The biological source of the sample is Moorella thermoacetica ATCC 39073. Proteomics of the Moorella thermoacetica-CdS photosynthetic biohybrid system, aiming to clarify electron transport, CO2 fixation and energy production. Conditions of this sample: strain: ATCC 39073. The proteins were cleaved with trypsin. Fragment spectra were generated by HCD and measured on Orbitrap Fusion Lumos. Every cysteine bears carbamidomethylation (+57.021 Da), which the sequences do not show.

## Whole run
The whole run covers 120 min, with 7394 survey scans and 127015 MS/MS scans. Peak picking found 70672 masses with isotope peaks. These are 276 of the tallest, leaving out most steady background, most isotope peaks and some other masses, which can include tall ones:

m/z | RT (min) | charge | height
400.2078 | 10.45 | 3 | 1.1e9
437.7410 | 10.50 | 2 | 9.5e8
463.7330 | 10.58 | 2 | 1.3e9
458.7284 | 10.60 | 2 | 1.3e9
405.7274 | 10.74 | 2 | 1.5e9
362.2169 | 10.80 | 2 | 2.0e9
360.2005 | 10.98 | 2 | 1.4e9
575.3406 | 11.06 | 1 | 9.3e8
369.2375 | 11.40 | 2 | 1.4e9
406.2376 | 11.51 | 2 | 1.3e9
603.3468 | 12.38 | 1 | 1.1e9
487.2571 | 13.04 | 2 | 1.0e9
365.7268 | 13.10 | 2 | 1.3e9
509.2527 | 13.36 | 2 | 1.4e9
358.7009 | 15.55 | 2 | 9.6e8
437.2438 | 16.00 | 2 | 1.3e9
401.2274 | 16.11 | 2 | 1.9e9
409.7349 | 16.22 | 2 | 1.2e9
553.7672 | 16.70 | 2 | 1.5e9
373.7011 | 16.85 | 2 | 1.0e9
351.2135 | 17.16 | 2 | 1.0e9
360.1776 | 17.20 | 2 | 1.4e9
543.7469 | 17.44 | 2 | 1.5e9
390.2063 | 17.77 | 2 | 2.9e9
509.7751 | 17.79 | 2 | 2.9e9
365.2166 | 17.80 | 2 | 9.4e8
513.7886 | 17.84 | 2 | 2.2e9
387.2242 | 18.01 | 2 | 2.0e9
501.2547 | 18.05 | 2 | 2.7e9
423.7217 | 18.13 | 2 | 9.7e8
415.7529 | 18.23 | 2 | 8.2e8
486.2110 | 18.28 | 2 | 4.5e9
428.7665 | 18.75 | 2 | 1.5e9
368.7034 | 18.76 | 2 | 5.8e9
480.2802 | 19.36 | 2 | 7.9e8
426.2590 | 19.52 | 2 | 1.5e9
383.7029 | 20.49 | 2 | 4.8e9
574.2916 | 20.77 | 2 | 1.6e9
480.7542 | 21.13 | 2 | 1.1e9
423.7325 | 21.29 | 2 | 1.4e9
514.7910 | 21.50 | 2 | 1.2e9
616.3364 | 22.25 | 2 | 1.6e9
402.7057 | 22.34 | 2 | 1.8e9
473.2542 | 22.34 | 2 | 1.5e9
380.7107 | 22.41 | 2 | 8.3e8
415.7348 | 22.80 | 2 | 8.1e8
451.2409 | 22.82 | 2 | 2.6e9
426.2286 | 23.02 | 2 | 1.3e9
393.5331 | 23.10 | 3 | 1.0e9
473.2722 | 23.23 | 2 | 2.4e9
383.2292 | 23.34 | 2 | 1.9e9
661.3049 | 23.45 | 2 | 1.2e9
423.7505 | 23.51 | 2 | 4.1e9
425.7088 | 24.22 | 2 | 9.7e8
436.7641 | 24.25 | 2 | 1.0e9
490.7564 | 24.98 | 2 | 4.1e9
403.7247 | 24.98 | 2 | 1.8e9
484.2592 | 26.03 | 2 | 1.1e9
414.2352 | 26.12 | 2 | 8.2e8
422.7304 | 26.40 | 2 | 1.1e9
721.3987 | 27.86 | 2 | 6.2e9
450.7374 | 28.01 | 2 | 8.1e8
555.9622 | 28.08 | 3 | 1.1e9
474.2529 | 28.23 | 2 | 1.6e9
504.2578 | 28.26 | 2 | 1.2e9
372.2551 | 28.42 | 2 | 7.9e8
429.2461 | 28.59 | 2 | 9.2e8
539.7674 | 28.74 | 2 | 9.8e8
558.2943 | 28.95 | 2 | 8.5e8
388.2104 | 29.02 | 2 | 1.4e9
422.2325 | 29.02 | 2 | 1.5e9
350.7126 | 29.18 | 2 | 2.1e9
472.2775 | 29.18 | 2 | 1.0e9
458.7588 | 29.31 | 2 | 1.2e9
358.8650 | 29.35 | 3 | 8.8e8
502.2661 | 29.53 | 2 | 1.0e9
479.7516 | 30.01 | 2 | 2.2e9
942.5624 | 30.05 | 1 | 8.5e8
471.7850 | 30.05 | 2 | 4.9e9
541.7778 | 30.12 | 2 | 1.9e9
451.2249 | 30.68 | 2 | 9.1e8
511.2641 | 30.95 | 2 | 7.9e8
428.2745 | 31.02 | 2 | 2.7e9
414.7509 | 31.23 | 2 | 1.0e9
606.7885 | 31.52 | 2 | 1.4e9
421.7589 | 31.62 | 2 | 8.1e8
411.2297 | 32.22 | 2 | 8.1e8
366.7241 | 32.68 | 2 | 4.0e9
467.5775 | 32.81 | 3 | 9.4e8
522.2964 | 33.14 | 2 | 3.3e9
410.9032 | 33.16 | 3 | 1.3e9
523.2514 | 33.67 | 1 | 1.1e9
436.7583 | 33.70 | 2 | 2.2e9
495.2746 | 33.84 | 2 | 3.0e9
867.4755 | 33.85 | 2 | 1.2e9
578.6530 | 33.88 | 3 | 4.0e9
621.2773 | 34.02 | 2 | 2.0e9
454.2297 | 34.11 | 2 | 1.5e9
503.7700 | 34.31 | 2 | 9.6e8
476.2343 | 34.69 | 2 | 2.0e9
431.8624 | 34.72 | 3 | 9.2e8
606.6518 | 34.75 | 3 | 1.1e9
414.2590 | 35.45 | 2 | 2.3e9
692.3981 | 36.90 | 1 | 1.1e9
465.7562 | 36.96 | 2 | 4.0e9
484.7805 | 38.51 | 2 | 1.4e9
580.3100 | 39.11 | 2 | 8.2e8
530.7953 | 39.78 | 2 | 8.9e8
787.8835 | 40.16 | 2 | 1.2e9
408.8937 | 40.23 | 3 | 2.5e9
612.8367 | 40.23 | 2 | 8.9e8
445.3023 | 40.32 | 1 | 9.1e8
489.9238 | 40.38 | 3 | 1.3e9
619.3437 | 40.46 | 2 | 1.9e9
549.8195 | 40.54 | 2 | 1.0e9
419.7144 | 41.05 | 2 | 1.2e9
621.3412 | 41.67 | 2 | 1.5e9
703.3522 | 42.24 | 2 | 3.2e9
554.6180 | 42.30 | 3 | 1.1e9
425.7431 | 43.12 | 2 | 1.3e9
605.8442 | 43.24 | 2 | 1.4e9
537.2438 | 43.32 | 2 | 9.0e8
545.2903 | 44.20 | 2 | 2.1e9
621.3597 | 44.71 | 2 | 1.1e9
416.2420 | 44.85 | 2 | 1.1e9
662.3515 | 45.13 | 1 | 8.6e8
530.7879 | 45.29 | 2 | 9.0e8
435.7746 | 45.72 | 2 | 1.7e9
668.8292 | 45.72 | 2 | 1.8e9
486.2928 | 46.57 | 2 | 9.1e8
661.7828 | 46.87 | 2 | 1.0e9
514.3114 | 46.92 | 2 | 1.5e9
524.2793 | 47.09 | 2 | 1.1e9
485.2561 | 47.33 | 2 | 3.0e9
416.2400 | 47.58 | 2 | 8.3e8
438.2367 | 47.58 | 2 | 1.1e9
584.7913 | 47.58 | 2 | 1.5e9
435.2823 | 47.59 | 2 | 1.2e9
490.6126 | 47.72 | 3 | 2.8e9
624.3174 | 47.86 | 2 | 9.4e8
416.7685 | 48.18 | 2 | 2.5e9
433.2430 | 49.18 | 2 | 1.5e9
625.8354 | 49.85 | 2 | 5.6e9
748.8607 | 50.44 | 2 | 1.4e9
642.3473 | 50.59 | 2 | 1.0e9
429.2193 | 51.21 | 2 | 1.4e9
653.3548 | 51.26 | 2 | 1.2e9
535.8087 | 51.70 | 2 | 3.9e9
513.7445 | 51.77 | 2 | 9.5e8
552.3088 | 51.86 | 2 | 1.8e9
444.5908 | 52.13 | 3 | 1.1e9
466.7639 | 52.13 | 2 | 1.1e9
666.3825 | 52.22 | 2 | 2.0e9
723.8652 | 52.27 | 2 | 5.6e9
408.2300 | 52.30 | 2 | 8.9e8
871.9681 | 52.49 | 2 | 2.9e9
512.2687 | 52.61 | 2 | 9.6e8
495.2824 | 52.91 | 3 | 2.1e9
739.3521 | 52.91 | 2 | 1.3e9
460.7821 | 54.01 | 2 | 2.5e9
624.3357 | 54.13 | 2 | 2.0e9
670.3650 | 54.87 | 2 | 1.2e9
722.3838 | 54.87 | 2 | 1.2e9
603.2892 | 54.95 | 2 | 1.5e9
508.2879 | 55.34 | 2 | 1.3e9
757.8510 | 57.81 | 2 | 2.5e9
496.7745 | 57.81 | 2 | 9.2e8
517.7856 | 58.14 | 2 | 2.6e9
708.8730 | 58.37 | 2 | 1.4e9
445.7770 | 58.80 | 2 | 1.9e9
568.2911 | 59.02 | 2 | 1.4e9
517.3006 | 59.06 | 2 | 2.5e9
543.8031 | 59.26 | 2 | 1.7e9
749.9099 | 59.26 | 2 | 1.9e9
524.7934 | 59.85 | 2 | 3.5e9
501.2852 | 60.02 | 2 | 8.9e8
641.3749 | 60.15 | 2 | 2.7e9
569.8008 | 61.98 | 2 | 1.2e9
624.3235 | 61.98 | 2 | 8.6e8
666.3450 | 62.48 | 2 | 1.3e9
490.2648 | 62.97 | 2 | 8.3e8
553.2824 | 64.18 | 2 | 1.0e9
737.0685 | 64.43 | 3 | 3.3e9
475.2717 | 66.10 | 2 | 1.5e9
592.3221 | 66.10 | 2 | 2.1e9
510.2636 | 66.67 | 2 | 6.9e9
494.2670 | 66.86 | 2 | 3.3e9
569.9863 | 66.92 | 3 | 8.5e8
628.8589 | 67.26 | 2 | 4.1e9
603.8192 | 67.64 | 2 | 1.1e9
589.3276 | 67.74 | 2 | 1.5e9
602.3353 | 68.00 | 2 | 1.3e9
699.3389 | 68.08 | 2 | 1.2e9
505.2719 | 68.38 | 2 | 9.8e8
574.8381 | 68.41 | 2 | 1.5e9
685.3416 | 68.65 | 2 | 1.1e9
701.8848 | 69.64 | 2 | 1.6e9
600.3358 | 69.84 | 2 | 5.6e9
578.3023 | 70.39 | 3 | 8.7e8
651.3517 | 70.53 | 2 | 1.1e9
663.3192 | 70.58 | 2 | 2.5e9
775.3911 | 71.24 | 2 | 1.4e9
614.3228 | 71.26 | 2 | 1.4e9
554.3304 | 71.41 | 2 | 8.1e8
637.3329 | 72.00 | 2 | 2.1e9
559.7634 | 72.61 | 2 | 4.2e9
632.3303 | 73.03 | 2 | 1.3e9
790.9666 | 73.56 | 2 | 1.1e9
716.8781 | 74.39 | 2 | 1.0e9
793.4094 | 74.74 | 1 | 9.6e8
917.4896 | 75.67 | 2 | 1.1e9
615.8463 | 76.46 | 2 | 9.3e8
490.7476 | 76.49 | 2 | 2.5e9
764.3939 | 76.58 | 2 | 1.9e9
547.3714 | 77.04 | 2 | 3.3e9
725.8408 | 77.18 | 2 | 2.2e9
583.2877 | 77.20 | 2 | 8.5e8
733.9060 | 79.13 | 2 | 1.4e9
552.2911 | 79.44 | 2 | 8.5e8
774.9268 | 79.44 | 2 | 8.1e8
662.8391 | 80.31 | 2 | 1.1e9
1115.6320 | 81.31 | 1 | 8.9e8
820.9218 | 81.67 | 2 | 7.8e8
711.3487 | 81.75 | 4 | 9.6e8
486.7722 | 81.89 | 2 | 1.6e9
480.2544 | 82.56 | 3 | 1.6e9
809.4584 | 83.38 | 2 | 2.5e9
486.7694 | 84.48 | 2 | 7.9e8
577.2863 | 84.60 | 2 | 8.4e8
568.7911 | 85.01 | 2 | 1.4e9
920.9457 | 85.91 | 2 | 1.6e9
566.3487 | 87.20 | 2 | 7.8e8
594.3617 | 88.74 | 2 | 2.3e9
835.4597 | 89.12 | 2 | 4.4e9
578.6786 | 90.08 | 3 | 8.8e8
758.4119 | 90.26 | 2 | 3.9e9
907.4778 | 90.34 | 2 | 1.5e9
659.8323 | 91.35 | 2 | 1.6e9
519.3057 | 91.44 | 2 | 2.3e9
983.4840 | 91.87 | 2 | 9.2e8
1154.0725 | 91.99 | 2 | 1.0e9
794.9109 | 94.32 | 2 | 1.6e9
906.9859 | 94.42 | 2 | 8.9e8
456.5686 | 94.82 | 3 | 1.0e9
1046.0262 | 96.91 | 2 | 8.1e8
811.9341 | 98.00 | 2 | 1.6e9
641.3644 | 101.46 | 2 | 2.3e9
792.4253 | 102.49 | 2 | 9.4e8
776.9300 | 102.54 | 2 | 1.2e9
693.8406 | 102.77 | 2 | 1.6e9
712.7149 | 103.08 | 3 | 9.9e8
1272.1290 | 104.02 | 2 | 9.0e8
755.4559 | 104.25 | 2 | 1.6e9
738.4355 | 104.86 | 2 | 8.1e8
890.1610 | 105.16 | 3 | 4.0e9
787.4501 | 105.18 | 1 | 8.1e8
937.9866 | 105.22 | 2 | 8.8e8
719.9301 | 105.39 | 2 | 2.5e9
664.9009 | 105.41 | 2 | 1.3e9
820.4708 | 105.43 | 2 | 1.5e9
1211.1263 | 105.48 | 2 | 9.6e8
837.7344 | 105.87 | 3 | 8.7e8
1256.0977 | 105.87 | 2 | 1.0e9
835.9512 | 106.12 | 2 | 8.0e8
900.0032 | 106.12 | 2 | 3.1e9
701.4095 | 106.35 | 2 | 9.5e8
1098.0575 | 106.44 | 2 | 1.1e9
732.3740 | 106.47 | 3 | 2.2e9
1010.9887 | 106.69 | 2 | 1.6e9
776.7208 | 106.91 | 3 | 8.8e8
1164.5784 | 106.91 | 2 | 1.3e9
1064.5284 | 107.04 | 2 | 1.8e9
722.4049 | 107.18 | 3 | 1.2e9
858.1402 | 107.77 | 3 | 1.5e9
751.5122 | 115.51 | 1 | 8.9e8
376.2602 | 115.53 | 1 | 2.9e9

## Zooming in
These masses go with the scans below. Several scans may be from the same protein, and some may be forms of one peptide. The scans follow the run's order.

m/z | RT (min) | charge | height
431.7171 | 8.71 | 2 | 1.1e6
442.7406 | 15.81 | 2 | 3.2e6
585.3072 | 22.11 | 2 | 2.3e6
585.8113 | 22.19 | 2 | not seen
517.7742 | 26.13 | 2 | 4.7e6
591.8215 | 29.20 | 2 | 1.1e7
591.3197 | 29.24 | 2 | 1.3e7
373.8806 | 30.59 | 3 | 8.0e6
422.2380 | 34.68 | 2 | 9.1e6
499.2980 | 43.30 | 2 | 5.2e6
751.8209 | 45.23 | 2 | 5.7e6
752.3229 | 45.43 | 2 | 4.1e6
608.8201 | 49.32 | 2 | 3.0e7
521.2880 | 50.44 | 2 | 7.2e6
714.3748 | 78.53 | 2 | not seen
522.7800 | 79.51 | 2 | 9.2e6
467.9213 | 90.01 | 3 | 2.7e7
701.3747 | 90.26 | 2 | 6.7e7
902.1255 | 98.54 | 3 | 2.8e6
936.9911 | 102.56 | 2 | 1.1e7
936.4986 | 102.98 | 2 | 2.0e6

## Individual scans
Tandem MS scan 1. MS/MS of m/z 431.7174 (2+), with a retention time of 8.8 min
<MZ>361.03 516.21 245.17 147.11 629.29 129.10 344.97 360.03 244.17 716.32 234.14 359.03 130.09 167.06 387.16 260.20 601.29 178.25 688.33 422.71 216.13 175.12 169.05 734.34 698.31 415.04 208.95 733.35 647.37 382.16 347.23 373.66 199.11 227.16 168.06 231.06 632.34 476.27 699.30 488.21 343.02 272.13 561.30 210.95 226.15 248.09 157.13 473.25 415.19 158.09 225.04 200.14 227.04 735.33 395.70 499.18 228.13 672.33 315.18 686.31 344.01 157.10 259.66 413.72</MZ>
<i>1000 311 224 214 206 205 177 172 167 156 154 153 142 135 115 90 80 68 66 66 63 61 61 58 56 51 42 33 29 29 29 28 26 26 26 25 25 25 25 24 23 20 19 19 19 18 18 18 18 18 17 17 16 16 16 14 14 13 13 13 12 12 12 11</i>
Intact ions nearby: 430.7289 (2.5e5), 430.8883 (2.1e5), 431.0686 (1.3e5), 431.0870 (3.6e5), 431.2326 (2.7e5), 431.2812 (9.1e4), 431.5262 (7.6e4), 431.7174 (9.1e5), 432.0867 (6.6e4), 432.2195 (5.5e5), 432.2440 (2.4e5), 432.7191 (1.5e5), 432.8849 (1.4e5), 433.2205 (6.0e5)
Candidates, best first:
* RDDELSK: 99%
Explained peaks:
147.11 → y1
234.14 → y2
347.23 → y3
476.27 → y4
272.13 → b2
387.16 → b3
516.21 → b4
629.29 → b5
716.32 → b6
129.10 → y1-H2O
130.09 → y1-NH3
216.13 → y2-H2O
499.18 → b4-NH3
698.31 → b6-H2O
699.30 → b6-NH3
488.21 → a4
601.29 → a5
422.71 → prec-H2O^2

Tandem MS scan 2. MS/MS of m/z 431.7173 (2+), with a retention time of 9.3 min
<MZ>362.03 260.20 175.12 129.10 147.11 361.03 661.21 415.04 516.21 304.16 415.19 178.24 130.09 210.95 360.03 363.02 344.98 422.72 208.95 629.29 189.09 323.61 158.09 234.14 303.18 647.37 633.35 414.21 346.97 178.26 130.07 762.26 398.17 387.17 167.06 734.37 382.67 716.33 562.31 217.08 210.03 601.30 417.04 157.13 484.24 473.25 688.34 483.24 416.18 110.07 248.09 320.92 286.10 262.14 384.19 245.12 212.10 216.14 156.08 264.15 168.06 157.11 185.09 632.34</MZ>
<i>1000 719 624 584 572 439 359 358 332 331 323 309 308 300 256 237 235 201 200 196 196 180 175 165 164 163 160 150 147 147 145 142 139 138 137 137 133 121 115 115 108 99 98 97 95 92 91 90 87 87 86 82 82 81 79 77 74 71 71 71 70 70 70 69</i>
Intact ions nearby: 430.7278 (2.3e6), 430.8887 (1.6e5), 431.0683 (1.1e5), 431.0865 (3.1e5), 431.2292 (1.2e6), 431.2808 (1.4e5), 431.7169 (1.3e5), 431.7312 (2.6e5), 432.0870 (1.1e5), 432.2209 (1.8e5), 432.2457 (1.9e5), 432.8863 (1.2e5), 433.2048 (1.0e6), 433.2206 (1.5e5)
The same precursor as scan 1. Shared peaks include that scan's b3, b4, b5, b6, y1 and y2.
Candidates, best first:
* RDDELSK: 90%
Explained peaks:
147.11 → y1
234.14 → y2
387.17 → b3
516.21 → b4
629.29 → b5
716.33 → b6
129.10 → y1-H2O
130.09 → y1-NH3
216.14 → y2-H2O

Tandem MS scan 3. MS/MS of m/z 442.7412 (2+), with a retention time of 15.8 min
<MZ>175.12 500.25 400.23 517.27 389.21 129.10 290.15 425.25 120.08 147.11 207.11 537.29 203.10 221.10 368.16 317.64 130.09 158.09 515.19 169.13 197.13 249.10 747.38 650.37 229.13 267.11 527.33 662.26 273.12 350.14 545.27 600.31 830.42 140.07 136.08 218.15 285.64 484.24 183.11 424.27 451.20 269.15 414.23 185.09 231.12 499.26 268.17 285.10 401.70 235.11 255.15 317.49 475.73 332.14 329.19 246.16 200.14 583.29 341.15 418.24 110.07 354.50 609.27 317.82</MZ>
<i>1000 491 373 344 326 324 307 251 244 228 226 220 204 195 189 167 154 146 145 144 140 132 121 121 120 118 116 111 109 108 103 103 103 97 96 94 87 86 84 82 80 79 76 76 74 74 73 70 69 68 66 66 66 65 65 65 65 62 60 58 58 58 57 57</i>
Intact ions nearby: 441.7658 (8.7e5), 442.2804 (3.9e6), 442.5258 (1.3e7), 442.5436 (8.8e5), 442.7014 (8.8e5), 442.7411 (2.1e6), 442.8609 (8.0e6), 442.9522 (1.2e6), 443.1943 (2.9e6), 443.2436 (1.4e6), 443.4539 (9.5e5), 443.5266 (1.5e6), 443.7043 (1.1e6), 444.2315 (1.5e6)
Candidates, best first:
* SFIHPQR: 50%
* anything else: 50%
Explained peaks:
175.12 → y1
400.23 → y3
537.29 → y4
269.15 → y4^2
650.37 → y5
235.11 → b2
158.09 → y1-NH3
207.11 → a2
110.07 → H immonium
120.08 → F immonium
Apparently also in the isolation window: TEHM[+15.9949]FM[+15.9949]QVDR, 3+, precursor 442.52. Ions: y2 290.15, b3 368.16, y3 389.21, b4 515.19, y4 517.27, b5 662.26

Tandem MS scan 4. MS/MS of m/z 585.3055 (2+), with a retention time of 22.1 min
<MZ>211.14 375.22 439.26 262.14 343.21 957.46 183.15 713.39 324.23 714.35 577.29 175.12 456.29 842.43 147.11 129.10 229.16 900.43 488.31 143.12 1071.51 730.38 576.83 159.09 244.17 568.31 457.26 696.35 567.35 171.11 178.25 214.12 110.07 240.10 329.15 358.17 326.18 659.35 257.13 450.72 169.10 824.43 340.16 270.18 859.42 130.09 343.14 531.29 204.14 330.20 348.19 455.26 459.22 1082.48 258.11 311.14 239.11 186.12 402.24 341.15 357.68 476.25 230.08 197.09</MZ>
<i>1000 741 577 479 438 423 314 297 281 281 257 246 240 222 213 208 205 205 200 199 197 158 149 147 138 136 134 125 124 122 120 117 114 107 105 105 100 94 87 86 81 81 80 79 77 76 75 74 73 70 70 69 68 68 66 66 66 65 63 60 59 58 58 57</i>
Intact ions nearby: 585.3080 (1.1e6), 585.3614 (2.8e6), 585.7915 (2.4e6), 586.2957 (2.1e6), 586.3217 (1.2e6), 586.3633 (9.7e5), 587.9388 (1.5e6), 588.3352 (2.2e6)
Candidates, best first:
* GLVWHTQGSGK: 99%
Explained peaks:
147.11 → y1
204.14 → y2
348.19 → y4
476.25 → y5
577.29 → y6
714.35 → y7
357.68 → y7^2
900.43 → y8
450.72 → y8^2
171.11 → b2
270.18 → b3
129.10 → y1-H2O
130.09 → y1-NH3
186.12 → y2-H2O
459.22 → y5-NH3
696.35 → y7-H2O
143.12 → a2
110.07 → H immonium
159.09 → W immonium
Apparently also in the isolation window: VNDEQELPAR, 2+, precursor 585.79. Ions: y1 175.12, b2 214.12, b3 329.15, y3 343.21, y4 456.29, y6 713.39, y8 957.46, y9 1071.51

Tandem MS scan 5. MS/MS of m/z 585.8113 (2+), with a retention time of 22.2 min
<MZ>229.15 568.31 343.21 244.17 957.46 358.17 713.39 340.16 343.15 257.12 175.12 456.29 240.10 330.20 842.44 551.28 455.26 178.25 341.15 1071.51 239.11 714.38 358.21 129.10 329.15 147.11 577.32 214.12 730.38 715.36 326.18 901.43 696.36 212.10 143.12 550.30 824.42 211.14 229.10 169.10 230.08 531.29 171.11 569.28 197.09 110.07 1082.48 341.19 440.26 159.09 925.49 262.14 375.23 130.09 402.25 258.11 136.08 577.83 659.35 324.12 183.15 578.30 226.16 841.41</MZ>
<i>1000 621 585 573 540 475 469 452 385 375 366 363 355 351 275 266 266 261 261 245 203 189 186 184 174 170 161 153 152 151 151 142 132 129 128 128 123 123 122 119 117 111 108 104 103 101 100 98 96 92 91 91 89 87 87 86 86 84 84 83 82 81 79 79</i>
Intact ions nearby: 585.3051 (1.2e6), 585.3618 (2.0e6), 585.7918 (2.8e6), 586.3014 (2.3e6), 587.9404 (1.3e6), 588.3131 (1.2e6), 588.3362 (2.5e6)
Candidates, best first: none found

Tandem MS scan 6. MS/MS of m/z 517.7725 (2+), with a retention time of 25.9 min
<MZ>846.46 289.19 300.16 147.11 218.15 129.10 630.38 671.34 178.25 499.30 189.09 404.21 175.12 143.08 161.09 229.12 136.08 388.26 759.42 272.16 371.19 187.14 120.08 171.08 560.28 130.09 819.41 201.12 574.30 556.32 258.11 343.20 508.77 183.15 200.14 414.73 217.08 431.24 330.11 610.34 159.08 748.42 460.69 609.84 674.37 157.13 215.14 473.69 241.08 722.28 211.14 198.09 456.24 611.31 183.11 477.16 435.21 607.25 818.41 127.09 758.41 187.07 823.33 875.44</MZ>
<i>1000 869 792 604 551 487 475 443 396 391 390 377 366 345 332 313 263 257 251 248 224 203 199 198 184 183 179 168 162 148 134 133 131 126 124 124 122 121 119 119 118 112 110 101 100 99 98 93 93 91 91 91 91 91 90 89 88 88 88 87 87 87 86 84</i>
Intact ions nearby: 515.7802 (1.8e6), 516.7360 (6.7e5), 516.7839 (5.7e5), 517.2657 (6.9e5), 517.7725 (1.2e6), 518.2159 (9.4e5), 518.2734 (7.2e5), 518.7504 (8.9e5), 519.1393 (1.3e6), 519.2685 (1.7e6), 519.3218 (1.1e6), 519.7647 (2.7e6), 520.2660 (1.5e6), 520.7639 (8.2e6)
Candidates, best first:
* STSEIEGIAK: 99%
Explained peaks:
147.11 → y1
218.15 → y2
388.26 → y4
630.38 → y6
759.42 → y7
846.46 → y8
189.09 → b2
129.10 → y1-H2O
130.09 → y1-NH3
200.14 → y2-H2O
201.12 → y2-NH3
414.73 → y8-H2O^2
171.08 → b2-H2O
258.11 → b3-H2O
161.09 → a2
508.77 → prec-H2O^2
300.16 → int IEG
371.19 → int EGIA
Apparently also in the isolation window: GTGFDGVQPR, 2+, precursor 517.26. Ions: b2 159.08, y1 175.12, y5 556.32, y6 671.34, y7 818.41, y8 875.44

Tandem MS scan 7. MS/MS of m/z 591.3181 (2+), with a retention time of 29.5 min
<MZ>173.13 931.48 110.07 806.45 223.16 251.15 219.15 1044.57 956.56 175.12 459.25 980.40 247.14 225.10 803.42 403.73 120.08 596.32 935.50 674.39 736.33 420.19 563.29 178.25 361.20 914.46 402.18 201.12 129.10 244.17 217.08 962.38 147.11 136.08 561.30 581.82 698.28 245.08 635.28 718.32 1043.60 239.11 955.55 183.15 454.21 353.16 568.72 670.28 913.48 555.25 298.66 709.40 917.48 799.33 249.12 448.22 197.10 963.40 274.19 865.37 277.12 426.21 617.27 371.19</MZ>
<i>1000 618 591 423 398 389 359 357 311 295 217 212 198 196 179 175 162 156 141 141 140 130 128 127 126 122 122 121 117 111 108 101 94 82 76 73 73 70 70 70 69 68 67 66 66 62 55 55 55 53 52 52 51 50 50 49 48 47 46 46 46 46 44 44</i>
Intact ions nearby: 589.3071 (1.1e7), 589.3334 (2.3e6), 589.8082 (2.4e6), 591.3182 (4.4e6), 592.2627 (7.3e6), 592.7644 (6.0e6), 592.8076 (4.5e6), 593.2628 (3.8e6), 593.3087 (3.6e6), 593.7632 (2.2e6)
Candidates, best first:
* HLQELLASDR: 99%
Explained peaks:
175.12 → y1
448.22 → y4
561.30 → y5
803.42 → y7
931.48 → y8
1044.57 → y9
251.15 → b2
913.48 → y8-H2O
914.46 → y8-NH3
361.20 → b3-H2O
223.16 → a2
371.19 → int LQE
110.07 → H immonium

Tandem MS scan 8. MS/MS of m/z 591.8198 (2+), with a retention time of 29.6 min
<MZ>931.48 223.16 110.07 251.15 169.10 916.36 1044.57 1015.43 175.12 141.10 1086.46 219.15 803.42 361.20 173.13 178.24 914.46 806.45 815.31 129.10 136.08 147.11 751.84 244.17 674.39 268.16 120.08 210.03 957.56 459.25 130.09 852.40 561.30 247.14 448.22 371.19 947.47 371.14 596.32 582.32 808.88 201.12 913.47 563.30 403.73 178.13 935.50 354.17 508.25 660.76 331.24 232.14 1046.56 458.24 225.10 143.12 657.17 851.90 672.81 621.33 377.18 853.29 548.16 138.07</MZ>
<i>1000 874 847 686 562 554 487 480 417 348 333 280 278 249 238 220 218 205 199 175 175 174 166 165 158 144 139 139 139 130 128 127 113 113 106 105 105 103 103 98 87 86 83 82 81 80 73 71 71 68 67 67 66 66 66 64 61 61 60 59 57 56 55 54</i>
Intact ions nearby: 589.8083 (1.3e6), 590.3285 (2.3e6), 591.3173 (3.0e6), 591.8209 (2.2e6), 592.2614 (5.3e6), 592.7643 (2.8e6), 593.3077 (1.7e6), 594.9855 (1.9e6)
Candidates, best first:
* HLQELLASDR as its M+1 isotope: 99%
Explained peaks:
175.12 → y1
377.18 → y3
448.22 → y4
561.30 → y5
674.39 → y6
803.42 → y7
931.48 → y8
1044.57 → y9
251.15 → b2
508.25 → b4
621.33 → b5
913.47 → y8-H2O
914.46 → y8-NH3
361.20 → b3-H2O
223.16 → a2
582.32 → prec-H2O^2
371.19 → int LQE
110.07 → H immonium

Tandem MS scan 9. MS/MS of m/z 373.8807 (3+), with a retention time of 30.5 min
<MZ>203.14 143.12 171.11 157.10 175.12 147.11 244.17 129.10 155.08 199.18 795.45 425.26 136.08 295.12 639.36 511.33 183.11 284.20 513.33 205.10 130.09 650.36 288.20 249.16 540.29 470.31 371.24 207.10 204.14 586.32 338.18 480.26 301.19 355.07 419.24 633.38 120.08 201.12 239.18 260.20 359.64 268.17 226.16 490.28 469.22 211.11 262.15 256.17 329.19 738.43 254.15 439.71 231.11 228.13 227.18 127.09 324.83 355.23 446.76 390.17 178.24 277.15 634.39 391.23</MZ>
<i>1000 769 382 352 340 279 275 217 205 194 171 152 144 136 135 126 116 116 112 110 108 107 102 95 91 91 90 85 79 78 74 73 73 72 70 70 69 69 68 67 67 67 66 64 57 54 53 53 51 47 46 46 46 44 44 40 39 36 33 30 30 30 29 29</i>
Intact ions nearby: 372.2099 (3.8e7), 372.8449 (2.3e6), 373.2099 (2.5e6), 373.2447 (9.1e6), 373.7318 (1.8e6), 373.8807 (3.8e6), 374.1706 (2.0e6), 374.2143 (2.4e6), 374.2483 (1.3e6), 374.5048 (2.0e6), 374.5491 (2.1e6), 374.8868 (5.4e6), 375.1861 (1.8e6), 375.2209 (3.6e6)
Candidates, best first:
* LNPGVVDHLR: 90%
Explained peaks:
175.12 → y1
288.20 → y2
425.26 → y3
540.29 → y4
639.36 → y5
738.43 → y6
795.45 → y7
446.76 → y8^2
228.13 → b2
211.11 → b2-NH3

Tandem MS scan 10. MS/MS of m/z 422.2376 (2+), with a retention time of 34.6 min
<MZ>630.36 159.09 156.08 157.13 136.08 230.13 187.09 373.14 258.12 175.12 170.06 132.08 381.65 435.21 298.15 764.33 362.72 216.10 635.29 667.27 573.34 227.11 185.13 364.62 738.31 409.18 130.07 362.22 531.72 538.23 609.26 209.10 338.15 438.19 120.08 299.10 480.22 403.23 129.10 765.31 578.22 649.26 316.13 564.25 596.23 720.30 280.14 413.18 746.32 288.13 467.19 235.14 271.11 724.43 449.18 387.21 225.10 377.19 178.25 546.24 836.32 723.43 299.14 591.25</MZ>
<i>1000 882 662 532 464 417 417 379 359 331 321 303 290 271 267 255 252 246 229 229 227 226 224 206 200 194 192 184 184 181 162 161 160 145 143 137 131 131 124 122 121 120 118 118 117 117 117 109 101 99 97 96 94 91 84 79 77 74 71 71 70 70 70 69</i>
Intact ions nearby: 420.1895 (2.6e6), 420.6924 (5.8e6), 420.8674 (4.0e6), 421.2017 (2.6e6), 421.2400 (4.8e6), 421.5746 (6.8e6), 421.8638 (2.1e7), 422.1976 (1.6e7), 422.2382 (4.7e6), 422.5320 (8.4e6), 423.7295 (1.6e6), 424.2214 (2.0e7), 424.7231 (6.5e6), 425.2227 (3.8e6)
Candidates, best first:
* GGVGGLIDR: 90%
Explained peaks:
175.12 → y1
403.23 → y3
573.34 → y5
630.36 → y6

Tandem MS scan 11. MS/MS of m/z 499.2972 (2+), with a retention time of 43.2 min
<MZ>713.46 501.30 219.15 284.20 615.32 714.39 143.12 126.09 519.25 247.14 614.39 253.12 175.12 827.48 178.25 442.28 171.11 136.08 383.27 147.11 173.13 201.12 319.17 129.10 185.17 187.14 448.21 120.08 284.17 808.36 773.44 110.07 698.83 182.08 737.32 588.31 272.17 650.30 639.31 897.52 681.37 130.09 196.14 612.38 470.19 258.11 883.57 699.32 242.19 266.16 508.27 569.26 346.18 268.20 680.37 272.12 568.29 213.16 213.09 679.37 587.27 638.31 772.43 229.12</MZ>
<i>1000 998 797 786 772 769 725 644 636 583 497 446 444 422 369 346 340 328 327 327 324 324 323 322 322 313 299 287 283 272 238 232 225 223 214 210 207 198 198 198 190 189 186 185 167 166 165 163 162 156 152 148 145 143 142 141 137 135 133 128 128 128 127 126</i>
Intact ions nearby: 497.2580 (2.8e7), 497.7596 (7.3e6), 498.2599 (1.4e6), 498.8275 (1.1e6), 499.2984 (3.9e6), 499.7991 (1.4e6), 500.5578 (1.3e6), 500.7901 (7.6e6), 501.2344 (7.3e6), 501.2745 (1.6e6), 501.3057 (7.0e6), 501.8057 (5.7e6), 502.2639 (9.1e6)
Candidates, best first:
* GLIVSMIHK: 99%
Explained peaks:
147.11 → y1
284.17 → y2
615.32 → y5
714.39 → y6
827.48 → y7
171.11 → b2
284.20 → b3
383.27 → b4
129.10 → y1-H2O
130.09 → y1-NH3
266.16 → y2-H2O
143.12 → a2
110.07 → H immonium

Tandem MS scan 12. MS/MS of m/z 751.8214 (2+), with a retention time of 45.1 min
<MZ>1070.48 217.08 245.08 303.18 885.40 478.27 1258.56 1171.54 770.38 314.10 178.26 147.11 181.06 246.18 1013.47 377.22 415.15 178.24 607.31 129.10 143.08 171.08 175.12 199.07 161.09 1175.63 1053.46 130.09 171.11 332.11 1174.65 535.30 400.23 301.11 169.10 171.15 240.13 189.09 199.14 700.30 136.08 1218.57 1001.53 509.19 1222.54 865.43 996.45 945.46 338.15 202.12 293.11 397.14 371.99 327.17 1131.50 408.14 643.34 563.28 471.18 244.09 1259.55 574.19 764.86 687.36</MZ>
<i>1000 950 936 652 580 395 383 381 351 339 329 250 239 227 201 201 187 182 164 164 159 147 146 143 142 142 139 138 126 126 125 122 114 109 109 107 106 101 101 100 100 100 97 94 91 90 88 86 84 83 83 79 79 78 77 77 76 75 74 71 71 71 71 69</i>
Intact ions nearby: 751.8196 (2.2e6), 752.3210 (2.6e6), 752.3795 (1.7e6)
Candidates, best first:
* DESTGQDYETMVK: 99%
Explained peaks:
147.11 → y1
246.18 → y2
377.22 → y3
478.27 → y4
607.31 → y5
770.38 → y6
885.40 → y7
1013.47 → y8
1070.48 → y9
1171.54 → y10
1258.56 → y11
245.08 → b2
332.11 → b3
129.10 → y1-H2O
130.09 → y1-NH3
1053.46 → y9-NH3
314.10 → b3-H2O
415.15 → b4-H2O
217.08 → a2
161.09 → int ST-CO
171.08 → int ST-H2O
189.09 → int ST
244.09 → int QD
293.11 → int YE
301.11 → int GQD
408.14 → int DYE
136.08 → Y immonium

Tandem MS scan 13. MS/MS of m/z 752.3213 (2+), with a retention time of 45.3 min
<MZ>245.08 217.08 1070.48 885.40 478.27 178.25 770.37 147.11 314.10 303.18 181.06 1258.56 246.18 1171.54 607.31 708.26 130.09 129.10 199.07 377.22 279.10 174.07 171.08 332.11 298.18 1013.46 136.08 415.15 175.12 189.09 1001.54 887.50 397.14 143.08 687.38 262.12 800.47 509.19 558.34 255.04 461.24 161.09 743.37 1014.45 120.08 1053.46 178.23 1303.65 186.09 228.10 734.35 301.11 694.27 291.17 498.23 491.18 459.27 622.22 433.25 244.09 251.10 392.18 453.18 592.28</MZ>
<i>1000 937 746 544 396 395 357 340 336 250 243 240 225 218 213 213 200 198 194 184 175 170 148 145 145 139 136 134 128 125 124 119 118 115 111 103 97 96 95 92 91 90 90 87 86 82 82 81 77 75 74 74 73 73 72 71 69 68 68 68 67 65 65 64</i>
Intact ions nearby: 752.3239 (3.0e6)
Candidates, best first:
* DESTGQDYETMVK as its M+1 isotope: 99%
Explained peaks:
147.11 → y1
246.18 → y2
377.22 → y3
478.27 → y4
607.31 → y5
770.37 → y6
885.40 → y7
1013.46 → y8
1070.48 → y9
1171.54 → y10
1258.56 → y11
245.08 → b2
332.11 → b3
129.10 → y1-H2O
130.09 → y1-NH3
461.24 → y4-NH3
498.23 → y8-H2O^2
1053.46 → y9-NH3
314.10 → b3-H2O
415.15 → b4-H2O
217.08 → a2
161.09 → int ST-CO
171.08 → int ST-H2O
186.09 → int GQ
189.09 → int ST
244.09 → int QD
251.10 → int DY-CO
279.10 → int DY
301.11 → int GQD
509.19 → int DYET
136.08 → Y immonium

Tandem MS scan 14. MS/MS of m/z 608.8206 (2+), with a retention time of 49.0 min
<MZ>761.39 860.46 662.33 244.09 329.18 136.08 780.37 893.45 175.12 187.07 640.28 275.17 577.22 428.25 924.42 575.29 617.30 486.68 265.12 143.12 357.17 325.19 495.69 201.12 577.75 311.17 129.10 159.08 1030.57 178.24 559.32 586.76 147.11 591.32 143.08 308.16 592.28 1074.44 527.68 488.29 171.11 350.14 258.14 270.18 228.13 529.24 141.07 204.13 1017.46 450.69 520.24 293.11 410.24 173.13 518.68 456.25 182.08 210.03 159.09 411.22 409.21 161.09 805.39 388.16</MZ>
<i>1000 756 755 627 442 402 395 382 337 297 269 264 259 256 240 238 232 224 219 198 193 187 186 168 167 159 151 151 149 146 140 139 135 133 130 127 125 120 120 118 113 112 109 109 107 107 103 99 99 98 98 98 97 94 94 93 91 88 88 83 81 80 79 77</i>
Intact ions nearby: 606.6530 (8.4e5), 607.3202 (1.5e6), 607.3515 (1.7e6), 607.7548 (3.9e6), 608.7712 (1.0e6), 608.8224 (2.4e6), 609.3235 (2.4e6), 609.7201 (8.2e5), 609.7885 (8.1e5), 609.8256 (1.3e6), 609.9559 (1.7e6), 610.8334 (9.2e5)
Candidates, best first:
* GEGLVVSGGWQK: 99%
Explained peaks:
147.11 → y1
275.17 → y2
575.29 → y5
662.33 → y6
761.39 → y7
860.46 → y8
1030.57 → y10
187.07 → b2
244.09 → b3
357.17 → b4
456.25 → b5
129.10 → y1-H2O
258.14 → y2-NH3
159.08 → a2
329.18 → a4
428.25 → a5
270.18 → int GLV
388.16 → int SGGW
159.09 → W immonium

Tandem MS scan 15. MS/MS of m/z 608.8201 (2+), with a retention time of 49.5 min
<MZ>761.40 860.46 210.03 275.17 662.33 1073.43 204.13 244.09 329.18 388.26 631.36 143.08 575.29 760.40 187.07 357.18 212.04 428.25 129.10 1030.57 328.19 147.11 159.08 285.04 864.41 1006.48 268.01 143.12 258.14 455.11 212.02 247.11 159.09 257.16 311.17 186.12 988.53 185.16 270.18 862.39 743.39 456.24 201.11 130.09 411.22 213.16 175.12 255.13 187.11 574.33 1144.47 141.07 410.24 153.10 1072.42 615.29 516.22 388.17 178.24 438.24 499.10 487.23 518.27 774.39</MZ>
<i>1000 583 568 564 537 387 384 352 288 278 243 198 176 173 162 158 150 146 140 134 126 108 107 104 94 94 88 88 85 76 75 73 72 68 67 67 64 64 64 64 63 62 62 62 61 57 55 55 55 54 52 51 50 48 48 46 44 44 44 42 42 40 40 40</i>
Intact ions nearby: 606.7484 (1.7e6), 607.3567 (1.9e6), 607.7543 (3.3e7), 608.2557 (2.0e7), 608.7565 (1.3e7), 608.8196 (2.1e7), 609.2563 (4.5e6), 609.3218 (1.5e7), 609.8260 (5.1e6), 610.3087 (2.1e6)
Same precursor as scan 14 and at about the same time. Shared peaks include scan 14's b5, y1, y2, y5, y6, y7, y8 and y10.
Candidates, best first:
* GEGLVVSGGWQK: 99%
Explained peaks:
147.11 → y1
275.17 → y2
518.27 → y4
575.29 → y5
662.33 → y6
761.40 → y7
860.46 → y8
1030.57 → y10
187.07 → b2
244.09 → b3
357.18 → b4
456.24 → b5
129.10 → y1-H2O
130.09 → y1-NH3
257.16 → y2-H2O
258.14 → y2-NH3
743.39 → y7-H2O
438.24 → b5-H2O
159.08 → a2
329.18 → a4
428.25 → a5
185.16 → int LV-CO
187.11 → int VS
213.16 → int LV
270.18 → int GLV
159.09 → W immonium

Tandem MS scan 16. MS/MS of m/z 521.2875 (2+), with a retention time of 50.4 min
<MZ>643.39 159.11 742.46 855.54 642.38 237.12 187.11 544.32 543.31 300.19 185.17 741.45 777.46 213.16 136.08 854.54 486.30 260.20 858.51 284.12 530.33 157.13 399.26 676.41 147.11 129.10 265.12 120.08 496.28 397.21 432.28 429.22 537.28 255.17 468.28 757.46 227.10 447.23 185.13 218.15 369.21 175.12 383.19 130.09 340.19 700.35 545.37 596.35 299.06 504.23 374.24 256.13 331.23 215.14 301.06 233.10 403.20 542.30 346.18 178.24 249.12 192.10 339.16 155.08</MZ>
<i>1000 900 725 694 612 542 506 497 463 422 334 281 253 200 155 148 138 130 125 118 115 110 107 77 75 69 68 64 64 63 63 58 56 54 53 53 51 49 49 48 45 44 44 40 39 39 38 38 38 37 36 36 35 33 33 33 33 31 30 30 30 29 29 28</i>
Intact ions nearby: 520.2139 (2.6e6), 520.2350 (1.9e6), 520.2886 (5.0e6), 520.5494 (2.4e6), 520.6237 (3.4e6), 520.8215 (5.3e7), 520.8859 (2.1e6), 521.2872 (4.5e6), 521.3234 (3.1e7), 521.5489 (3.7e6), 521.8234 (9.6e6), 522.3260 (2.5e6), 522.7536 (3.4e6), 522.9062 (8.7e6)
Candidates, best first:
* TYTMITIAK: 90%
Explained peaks:
147.11 → y1
218.15 → y2
331.23 → y3
432.28 → y4
545.37 → y5
676.41 → y6
777.46 → y7
265.12 → b2
129.10 → y1-H2O
130.09 → y1-NH3
237.12 → a2
136.08 → Y immonium
Apparently also in the isolation window: SVIVVGPELK, 2+, precursor 520.82. Ions: b2 187.11, y2 260.20, b3 300.19, b4 399.26, y4 486.30, y5 543.31, y6 642.38, y7 741.45, y8 854.54

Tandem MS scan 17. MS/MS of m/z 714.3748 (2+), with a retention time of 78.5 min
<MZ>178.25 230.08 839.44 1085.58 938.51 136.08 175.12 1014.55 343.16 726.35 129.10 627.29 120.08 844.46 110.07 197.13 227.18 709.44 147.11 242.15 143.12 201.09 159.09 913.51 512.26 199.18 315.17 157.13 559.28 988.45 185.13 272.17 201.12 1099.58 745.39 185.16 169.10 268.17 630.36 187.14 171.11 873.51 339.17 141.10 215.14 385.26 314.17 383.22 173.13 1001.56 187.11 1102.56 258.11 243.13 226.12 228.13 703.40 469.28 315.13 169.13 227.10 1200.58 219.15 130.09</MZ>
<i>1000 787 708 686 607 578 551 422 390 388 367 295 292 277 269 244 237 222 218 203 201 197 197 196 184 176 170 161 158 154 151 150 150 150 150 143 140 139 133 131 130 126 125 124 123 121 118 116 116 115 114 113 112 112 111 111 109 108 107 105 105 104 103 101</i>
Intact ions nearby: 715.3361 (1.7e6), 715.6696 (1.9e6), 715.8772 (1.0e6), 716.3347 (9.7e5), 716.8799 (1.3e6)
Candidates, best first:
* DNIFVLVDEAHR: 90%
Explained peaks:
175.12 → y1
383.22 → y3
512.26 → y4
627.29 → y5
726.35 → y6
839.44 → y7
938.51 → y8
1085.58 → y9
230.08 → b2
343.16 → b3
315.17 → a3
110.07 → H immonium
120.08 → F immonium

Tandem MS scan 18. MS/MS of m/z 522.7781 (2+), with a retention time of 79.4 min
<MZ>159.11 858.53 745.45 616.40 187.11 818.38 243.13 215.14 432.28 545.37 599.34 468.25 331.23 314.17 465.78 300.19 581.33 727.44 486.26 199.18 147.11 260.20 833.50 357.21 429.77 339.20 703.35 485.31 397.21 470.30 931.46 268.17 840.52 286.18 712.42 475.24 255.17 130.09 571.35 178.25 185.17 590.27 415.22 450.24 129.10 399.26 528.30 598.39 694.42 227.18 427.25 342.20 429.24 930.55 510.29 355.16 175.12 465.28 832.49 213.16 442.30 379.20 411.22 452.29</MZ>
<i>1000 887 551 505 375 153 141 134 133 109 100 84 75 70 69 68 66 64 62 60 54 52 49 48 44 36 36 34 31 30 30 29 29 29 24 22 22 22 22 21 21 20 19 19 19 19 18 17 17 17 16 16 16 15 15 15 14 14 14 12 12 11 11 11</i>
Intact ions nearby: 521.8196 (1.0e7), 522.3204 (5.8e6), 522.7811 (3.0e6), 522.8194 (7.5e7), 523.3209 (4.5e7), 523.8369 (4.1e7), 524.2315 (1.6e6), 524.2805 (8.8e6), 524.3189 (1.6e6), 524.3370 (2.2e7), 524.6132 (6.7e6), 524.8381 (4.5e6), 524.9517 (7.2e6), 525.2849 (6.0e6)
Candidates, best first:
* LLDLDNWR: 90%
Explained peaks:
175.12 → y1
475.24 → y3
590.27 → y4
703.35 → y5
818.38 → y6
931.46 → y7
227.18 → b2
342.20 → b3
199.18 → a2
Apparently also in the isolation window: SVLEALTAIK, 2+, precursor 522.82. Ions: y1 147.11, b2 187.11, y2 260.20, b3 300.19, y3 331.23, b4 429.24, y4 432.28, y5 545.37, y6 616.40, y7 745.45, y8 858.53

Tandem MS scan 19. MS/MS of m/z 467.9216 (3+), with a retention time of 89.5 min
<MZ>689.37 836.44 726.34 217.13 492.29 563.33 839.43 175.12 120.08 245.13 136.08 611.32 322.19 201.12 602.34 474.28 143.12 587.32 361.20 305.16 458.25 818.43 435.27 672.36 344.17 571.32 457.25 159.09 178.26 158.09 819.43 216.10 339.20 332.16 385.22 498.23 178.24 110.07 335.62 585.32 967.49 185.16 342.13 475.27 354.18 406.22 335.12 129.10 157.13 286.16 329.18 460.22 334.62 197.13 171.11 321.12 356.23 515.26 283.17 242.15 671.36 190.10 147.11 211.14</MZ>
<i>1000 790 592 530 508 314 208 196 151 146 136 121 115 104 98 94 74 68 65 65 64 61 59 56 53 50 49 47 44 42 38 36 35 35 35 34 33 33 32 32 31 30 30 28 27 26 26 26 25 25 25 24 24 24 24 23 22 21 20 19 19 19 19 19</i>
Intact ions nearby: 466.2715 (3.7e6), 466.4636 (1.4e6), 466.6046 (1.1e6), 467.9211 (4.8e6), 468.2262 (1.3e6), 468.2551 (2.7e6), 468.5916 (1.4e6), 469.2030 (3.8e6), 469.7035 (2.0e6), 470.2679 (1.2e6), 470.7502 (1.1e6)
Candidates, best first:
* DIRPEDLAGIFR: 99%
Explained peaks:
175.12 → y1
322.19 → y2
435.27 → y3
492.29 → y4
563.33 → y5
587.32 → y10^2
385.22 → b3
611.32 → b5
726.34 → b6
839.43 → b7
967.49 → b9
158.09 → y1-NH3
305.16 → y2-NH3
474.28 → y4-H2O
201.12 → a2
242.15 → int LAG
342.13 → int PED
498.23 → int RPED
120.08 → F immonium

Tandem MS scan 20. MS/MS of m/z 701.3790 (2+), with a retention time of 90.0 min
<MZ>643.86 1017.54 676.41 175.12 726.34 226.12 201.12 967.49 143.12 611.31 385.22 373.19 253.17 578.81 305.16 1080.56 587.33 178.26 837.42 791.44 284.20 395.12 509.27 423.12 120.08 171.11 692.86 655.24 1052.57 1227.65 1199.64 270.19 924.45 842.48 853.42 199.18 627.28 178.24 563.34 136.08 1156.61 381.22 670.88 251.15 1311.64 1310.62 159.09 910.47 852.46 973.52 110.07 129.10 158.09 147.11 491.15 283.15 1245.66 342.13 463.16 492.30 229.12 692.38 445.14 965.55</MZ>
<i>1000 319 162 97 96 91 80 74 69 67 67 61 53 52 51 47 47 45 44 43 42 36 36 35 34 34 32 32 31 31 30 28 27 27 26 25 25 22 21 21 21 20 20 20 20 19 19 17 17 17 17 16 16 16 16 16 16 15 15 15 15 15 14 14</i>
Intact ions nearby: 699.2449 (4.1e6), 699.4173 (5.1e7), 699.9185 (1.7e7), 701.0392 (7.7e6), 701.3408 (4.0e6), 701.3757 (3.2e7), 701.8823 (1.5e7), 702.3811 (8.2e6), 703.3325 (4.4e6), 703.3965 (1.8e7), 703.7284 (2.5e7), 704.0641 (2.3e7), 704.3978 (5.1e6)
The same neutral mass as scan 19, in a different charge state and at about the same time. The peaks in common include scan 19's b3, b5, b6, b9, y1, y4, y5 and y10^2.
Candidates, best first:
* DIRPEDLAGIFR: 99%
Explained peaks:
175.12 → y1
492.30 → y4
563.34 → y5
676.41 → y6
791.44 → y7
1017.54 → y9
509.27 → y9^2
587.33 → y10^2
643.86 → y11^2
229.12 → b2
385.22 → b3
611.31 → b5
726.34 → b6
910.47 → b8
967.49 → b9
1080.56 → b10
1227.65 → b11
158.09 → y1-NH3
305.16 → y2-NH3
1156.61 → y10-NH3
578.81 → y10-NH3^2
201.12 → a2
1052.57 → a10
1199.64 → a11
692.38 → prec-H2O^2
692.86 → prec-NH3^2
270.19 → int IR
120.08 → F immonium
Apparently also in the isolation window: GILIGISHGETVSPLMDSFK, 3+, precursor 701.04. Ions: y1 147.11, b2 171.11, b3 284.20, y5 627.28, y7 837.42, y8 924.45, y12 1310.62

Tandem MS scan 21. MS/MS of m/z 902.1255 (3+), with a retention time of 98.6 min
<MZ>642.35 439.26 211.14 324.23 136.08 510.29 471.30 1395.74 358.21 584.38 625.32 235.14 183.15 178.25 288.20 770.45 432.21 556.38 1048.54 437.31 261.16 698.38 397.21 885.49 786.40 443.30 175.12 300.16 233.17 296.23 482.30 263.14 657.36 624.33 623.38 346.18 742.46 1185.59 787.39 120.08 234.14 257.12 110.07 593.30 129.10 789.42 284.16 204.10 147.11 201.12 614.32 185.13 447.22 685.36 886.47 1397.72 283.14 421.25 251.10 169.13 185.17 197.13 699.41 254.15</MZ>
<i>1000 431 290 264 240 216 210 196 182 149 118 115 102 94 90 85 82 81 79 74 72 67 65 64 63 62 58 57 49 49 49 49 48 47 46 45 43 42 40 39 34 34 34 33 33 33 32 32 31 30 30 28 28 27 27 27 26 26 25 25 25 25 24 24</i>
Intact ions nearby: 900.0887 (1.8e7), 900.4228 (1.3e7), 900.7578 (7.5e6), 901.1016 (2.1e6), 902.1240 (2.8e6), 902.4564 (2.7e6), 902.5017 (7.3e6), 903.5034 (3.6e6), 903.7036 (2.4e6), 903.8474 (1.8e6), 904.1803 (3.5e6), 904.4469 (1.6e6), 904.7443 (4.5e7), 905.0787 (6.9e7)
Candidates, best first:
* YSIAESIADGTTVPLHYSLAPNDLR as its M+1 isotope: 90%
Explained peaks:
175.12 → y1
288.20 → y2
614.32 → y5
685.36 → y6
1048.54 → y9
1185.59 → y10
593.30 → y10^2
1395.74 → y12
698.38 → y12^2
251.10 → b2
789.42 → y14-H2O^2
346.18 → b3-H2O
110.07 → H immonium
136.08 → Y immonium

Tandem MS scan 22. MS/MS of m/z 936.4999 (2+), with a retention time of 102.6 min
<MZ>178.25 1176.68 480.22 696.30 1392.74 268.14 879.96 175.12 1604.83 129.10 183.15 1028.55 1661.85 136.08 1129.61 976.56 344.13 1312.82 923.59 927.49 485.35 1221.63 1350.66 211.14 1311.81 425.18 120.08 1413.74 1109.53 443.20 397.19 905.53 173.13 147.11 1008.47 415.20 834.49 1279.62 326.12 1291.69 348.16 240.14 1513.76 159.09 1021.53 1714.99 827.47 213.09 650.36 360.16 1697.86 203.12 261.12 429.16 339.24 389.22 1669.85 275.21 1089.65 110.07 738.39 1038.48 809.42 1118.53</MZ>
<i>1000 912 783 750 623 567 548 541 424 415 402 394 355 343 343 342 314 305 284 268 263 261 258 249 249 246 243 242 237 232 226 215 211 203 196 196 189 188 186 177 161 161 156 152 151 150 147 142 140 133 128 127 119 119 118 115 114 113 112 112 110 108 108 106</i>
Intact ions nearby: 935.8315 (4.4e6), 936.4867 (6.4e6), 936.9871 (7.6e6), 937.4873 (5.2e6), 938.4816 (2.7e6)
Candidates, best first:
* LPPTIEGNLQAWEYLK: 90%
Explained peaks:
147.11 → y1
738.39 → y5
809.42 → y6
1221.63 → y10
1350.66 → y11
1661.85 → y14
879.96 → y15^2
211.14 → b2
129.10 → y1-H2O
183.15 → a2
927.49 → prec-H2O^2
136.08 → Y immonium
159.09 → W immonium
Apparently also in the isolation window: MVEVGNITPAISLEGWR, 2+, precursor 936.49. Ions: y1 175.12, b3 360.16, y9 1028.55, y13 1413.74, b16 1697.86

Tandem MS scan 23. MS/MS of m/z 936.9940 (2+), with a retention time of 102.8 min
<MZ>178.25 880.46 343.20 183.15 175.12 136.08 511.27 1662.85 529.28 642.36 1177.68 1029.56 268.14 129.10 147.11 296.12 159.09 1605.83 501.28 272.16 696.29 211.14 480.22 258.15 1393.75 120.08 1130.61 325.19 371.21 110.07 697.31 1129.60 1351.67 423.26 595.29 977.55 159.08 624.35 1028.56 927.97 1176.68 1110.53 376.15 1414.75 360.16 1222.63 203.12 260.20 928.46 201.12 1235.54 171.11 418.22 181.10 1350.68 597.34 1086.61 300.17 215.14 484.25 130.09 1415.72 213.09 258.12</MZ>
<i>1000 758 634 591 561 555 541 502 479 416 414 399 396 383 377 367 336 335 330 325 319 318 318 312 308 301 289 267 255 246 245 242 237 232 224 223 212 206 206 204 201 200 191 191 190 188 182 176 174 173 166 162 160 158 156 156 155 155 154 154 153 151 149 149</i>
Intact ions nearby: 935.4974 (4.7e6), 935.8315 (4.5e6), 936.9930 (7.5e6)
Relative to scan 22, this peptide measures about 0.99 Da heavier. The peaks in common include that scan's b2 and y1. Moved by the same mass, divided by the ion's charge: scan 22's y10 to 1222.63, y11 to 1351.67, y14 to 1662.85, y15^2 to 880.46.
Candidates, best first:
* LPPTIEGN[+0.9840]LQAWEYLK: 50%
* LPPTIEGNLQ[+0.9840]AWEYLK: 20%
* anything else: 30%
Positional isomers that this scan does not fully resolve.
Explained peaks (first sequence):
147.11 → y1
260.20 → y2
423.26 → y3
1222.63 → y10
1351.67 → y11
1662.85 → y14
880.46 → y15^2
211.14 → b2
129.10 → y1-H2O
130.09 → y1-NH3
183.15 → a2
927.97 → prec-H2O^2
136.08 → Y immonium
159.09 → W immonium

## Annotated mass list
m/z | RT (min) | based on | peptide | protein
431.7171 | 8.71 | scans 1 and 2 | RDDELSK | Type I restriction enzyme endonuclease subunit (Q2RHW7)
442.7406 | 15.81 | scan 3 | SFIHPQR (only a guess) | Type I restriction enzyme endonuclease subunit (Q2RHW7), if the peptide is right
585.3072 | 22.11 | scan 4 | GLVWHTQGSGK | Type I restriction enzyme endonuclease subunit (Q2RHW7)
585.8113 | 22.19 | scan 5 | unknown | -
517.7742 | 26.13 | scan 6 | STSEIEGIAK | Type I restriction enzyme endonuclease subunit (Q2RHW7)
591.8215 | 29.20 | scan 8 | HLQELLASDR as its M+1 isotope | Type I restriction enzyme endonuclease subunit (Q2RHW7)
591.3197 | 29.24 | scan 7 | HLQELLASDR | Type I restriction enzyme endonuclease subunit (Q2RHW7)
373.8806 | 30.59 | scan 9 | LNPGVVDHLR | Type I restriction enzyme endonuclease subunit (Q2RHW7)
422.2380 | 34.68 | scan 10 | GGVGGLIDR | Type I restriction enzyme endonuclease subunit (Q2RHW7)
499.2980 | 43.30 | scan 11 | GLIVSMIHK | Type I restriction enzyme endonuclease subunit (Q2RHW7)
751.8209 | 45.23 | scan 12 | DESTGQDYETMVK | Type I restriction enzyme endonuclease subunit (Q2RHW7)
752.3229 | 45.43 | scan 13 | DESTGQDYETMVK as its M+1 isotope | Type I restriction enzyme endonuclease subunit (Q2RHW7)
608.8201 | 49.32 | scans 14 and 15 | GEGLVVSGGWQK | Pyruvate ferredoxin oxidoreductase, alpha subunit (Q2RH67)
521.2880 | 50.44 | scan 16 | TYTMITIAK | Type I restriction enzyme endonuclease subunit (Q2RHW7)
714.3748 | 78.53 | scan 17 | DNIFVLVDEAHR | Type I restriction enzyme endonuclease subunit (Q2RHW7)
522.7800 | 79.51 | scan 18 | LLDLDNWR | Type I restriction enzyme endonuclease subunit (Q2RHW7)
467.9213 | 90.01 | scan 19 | DIRPEDLAGIFR | Pyruvate ferredoxin oxidoreductase, alpha subunit (Q2RH67)
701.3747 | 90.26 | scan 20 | DIRPEDLAGIFR | Pyruvate ferredoxin oxidoreductase, alpha subunit (Q2RH67)
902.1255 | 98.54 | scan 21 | YSIAESIADGTTVPLHYSLAPNDLR as its M+1 isotope | Type I restriction enzyme endonuclease subunit (Q2RHW7)
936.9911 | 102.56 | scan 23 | LPPTIEGN[+0.9840]LQAWEYLK (uncertain) | Type I restriction enzyme endonuclease subunit (Q2RHW7), if the peptide is right
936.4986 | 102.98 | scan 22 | LPPTIEGNLQAWEYLK | Type I restriction enzyme endonuclease subunit (Q2RHW7)

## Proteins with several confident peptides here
- Scans 1, 2, 4, 6, 7, 8, 9, 10, 11, 12, 13, 16, 17, 18, 21 and 22: 13 peptides of Type I restriction enzyme endonuclease subunit (Moth_1670, Q2RHW7). These scans cover residues 36-44, 54-63, 74-89, 107-114, 153-162, 210-222, 243-249, 275-294, 340-349, 351-359, 371-382 and 435-459 of its 965 residues. Scans 3 and 23 may belong here too.
- Scans 14, 15, 19 and 20: 2 peptides of Pyruvate ferredoxin oxidoreductase, alpha subunit (Moth_1922, Q2RH67). These scans cover residues 357-368 and 380-391 of its 391 residues.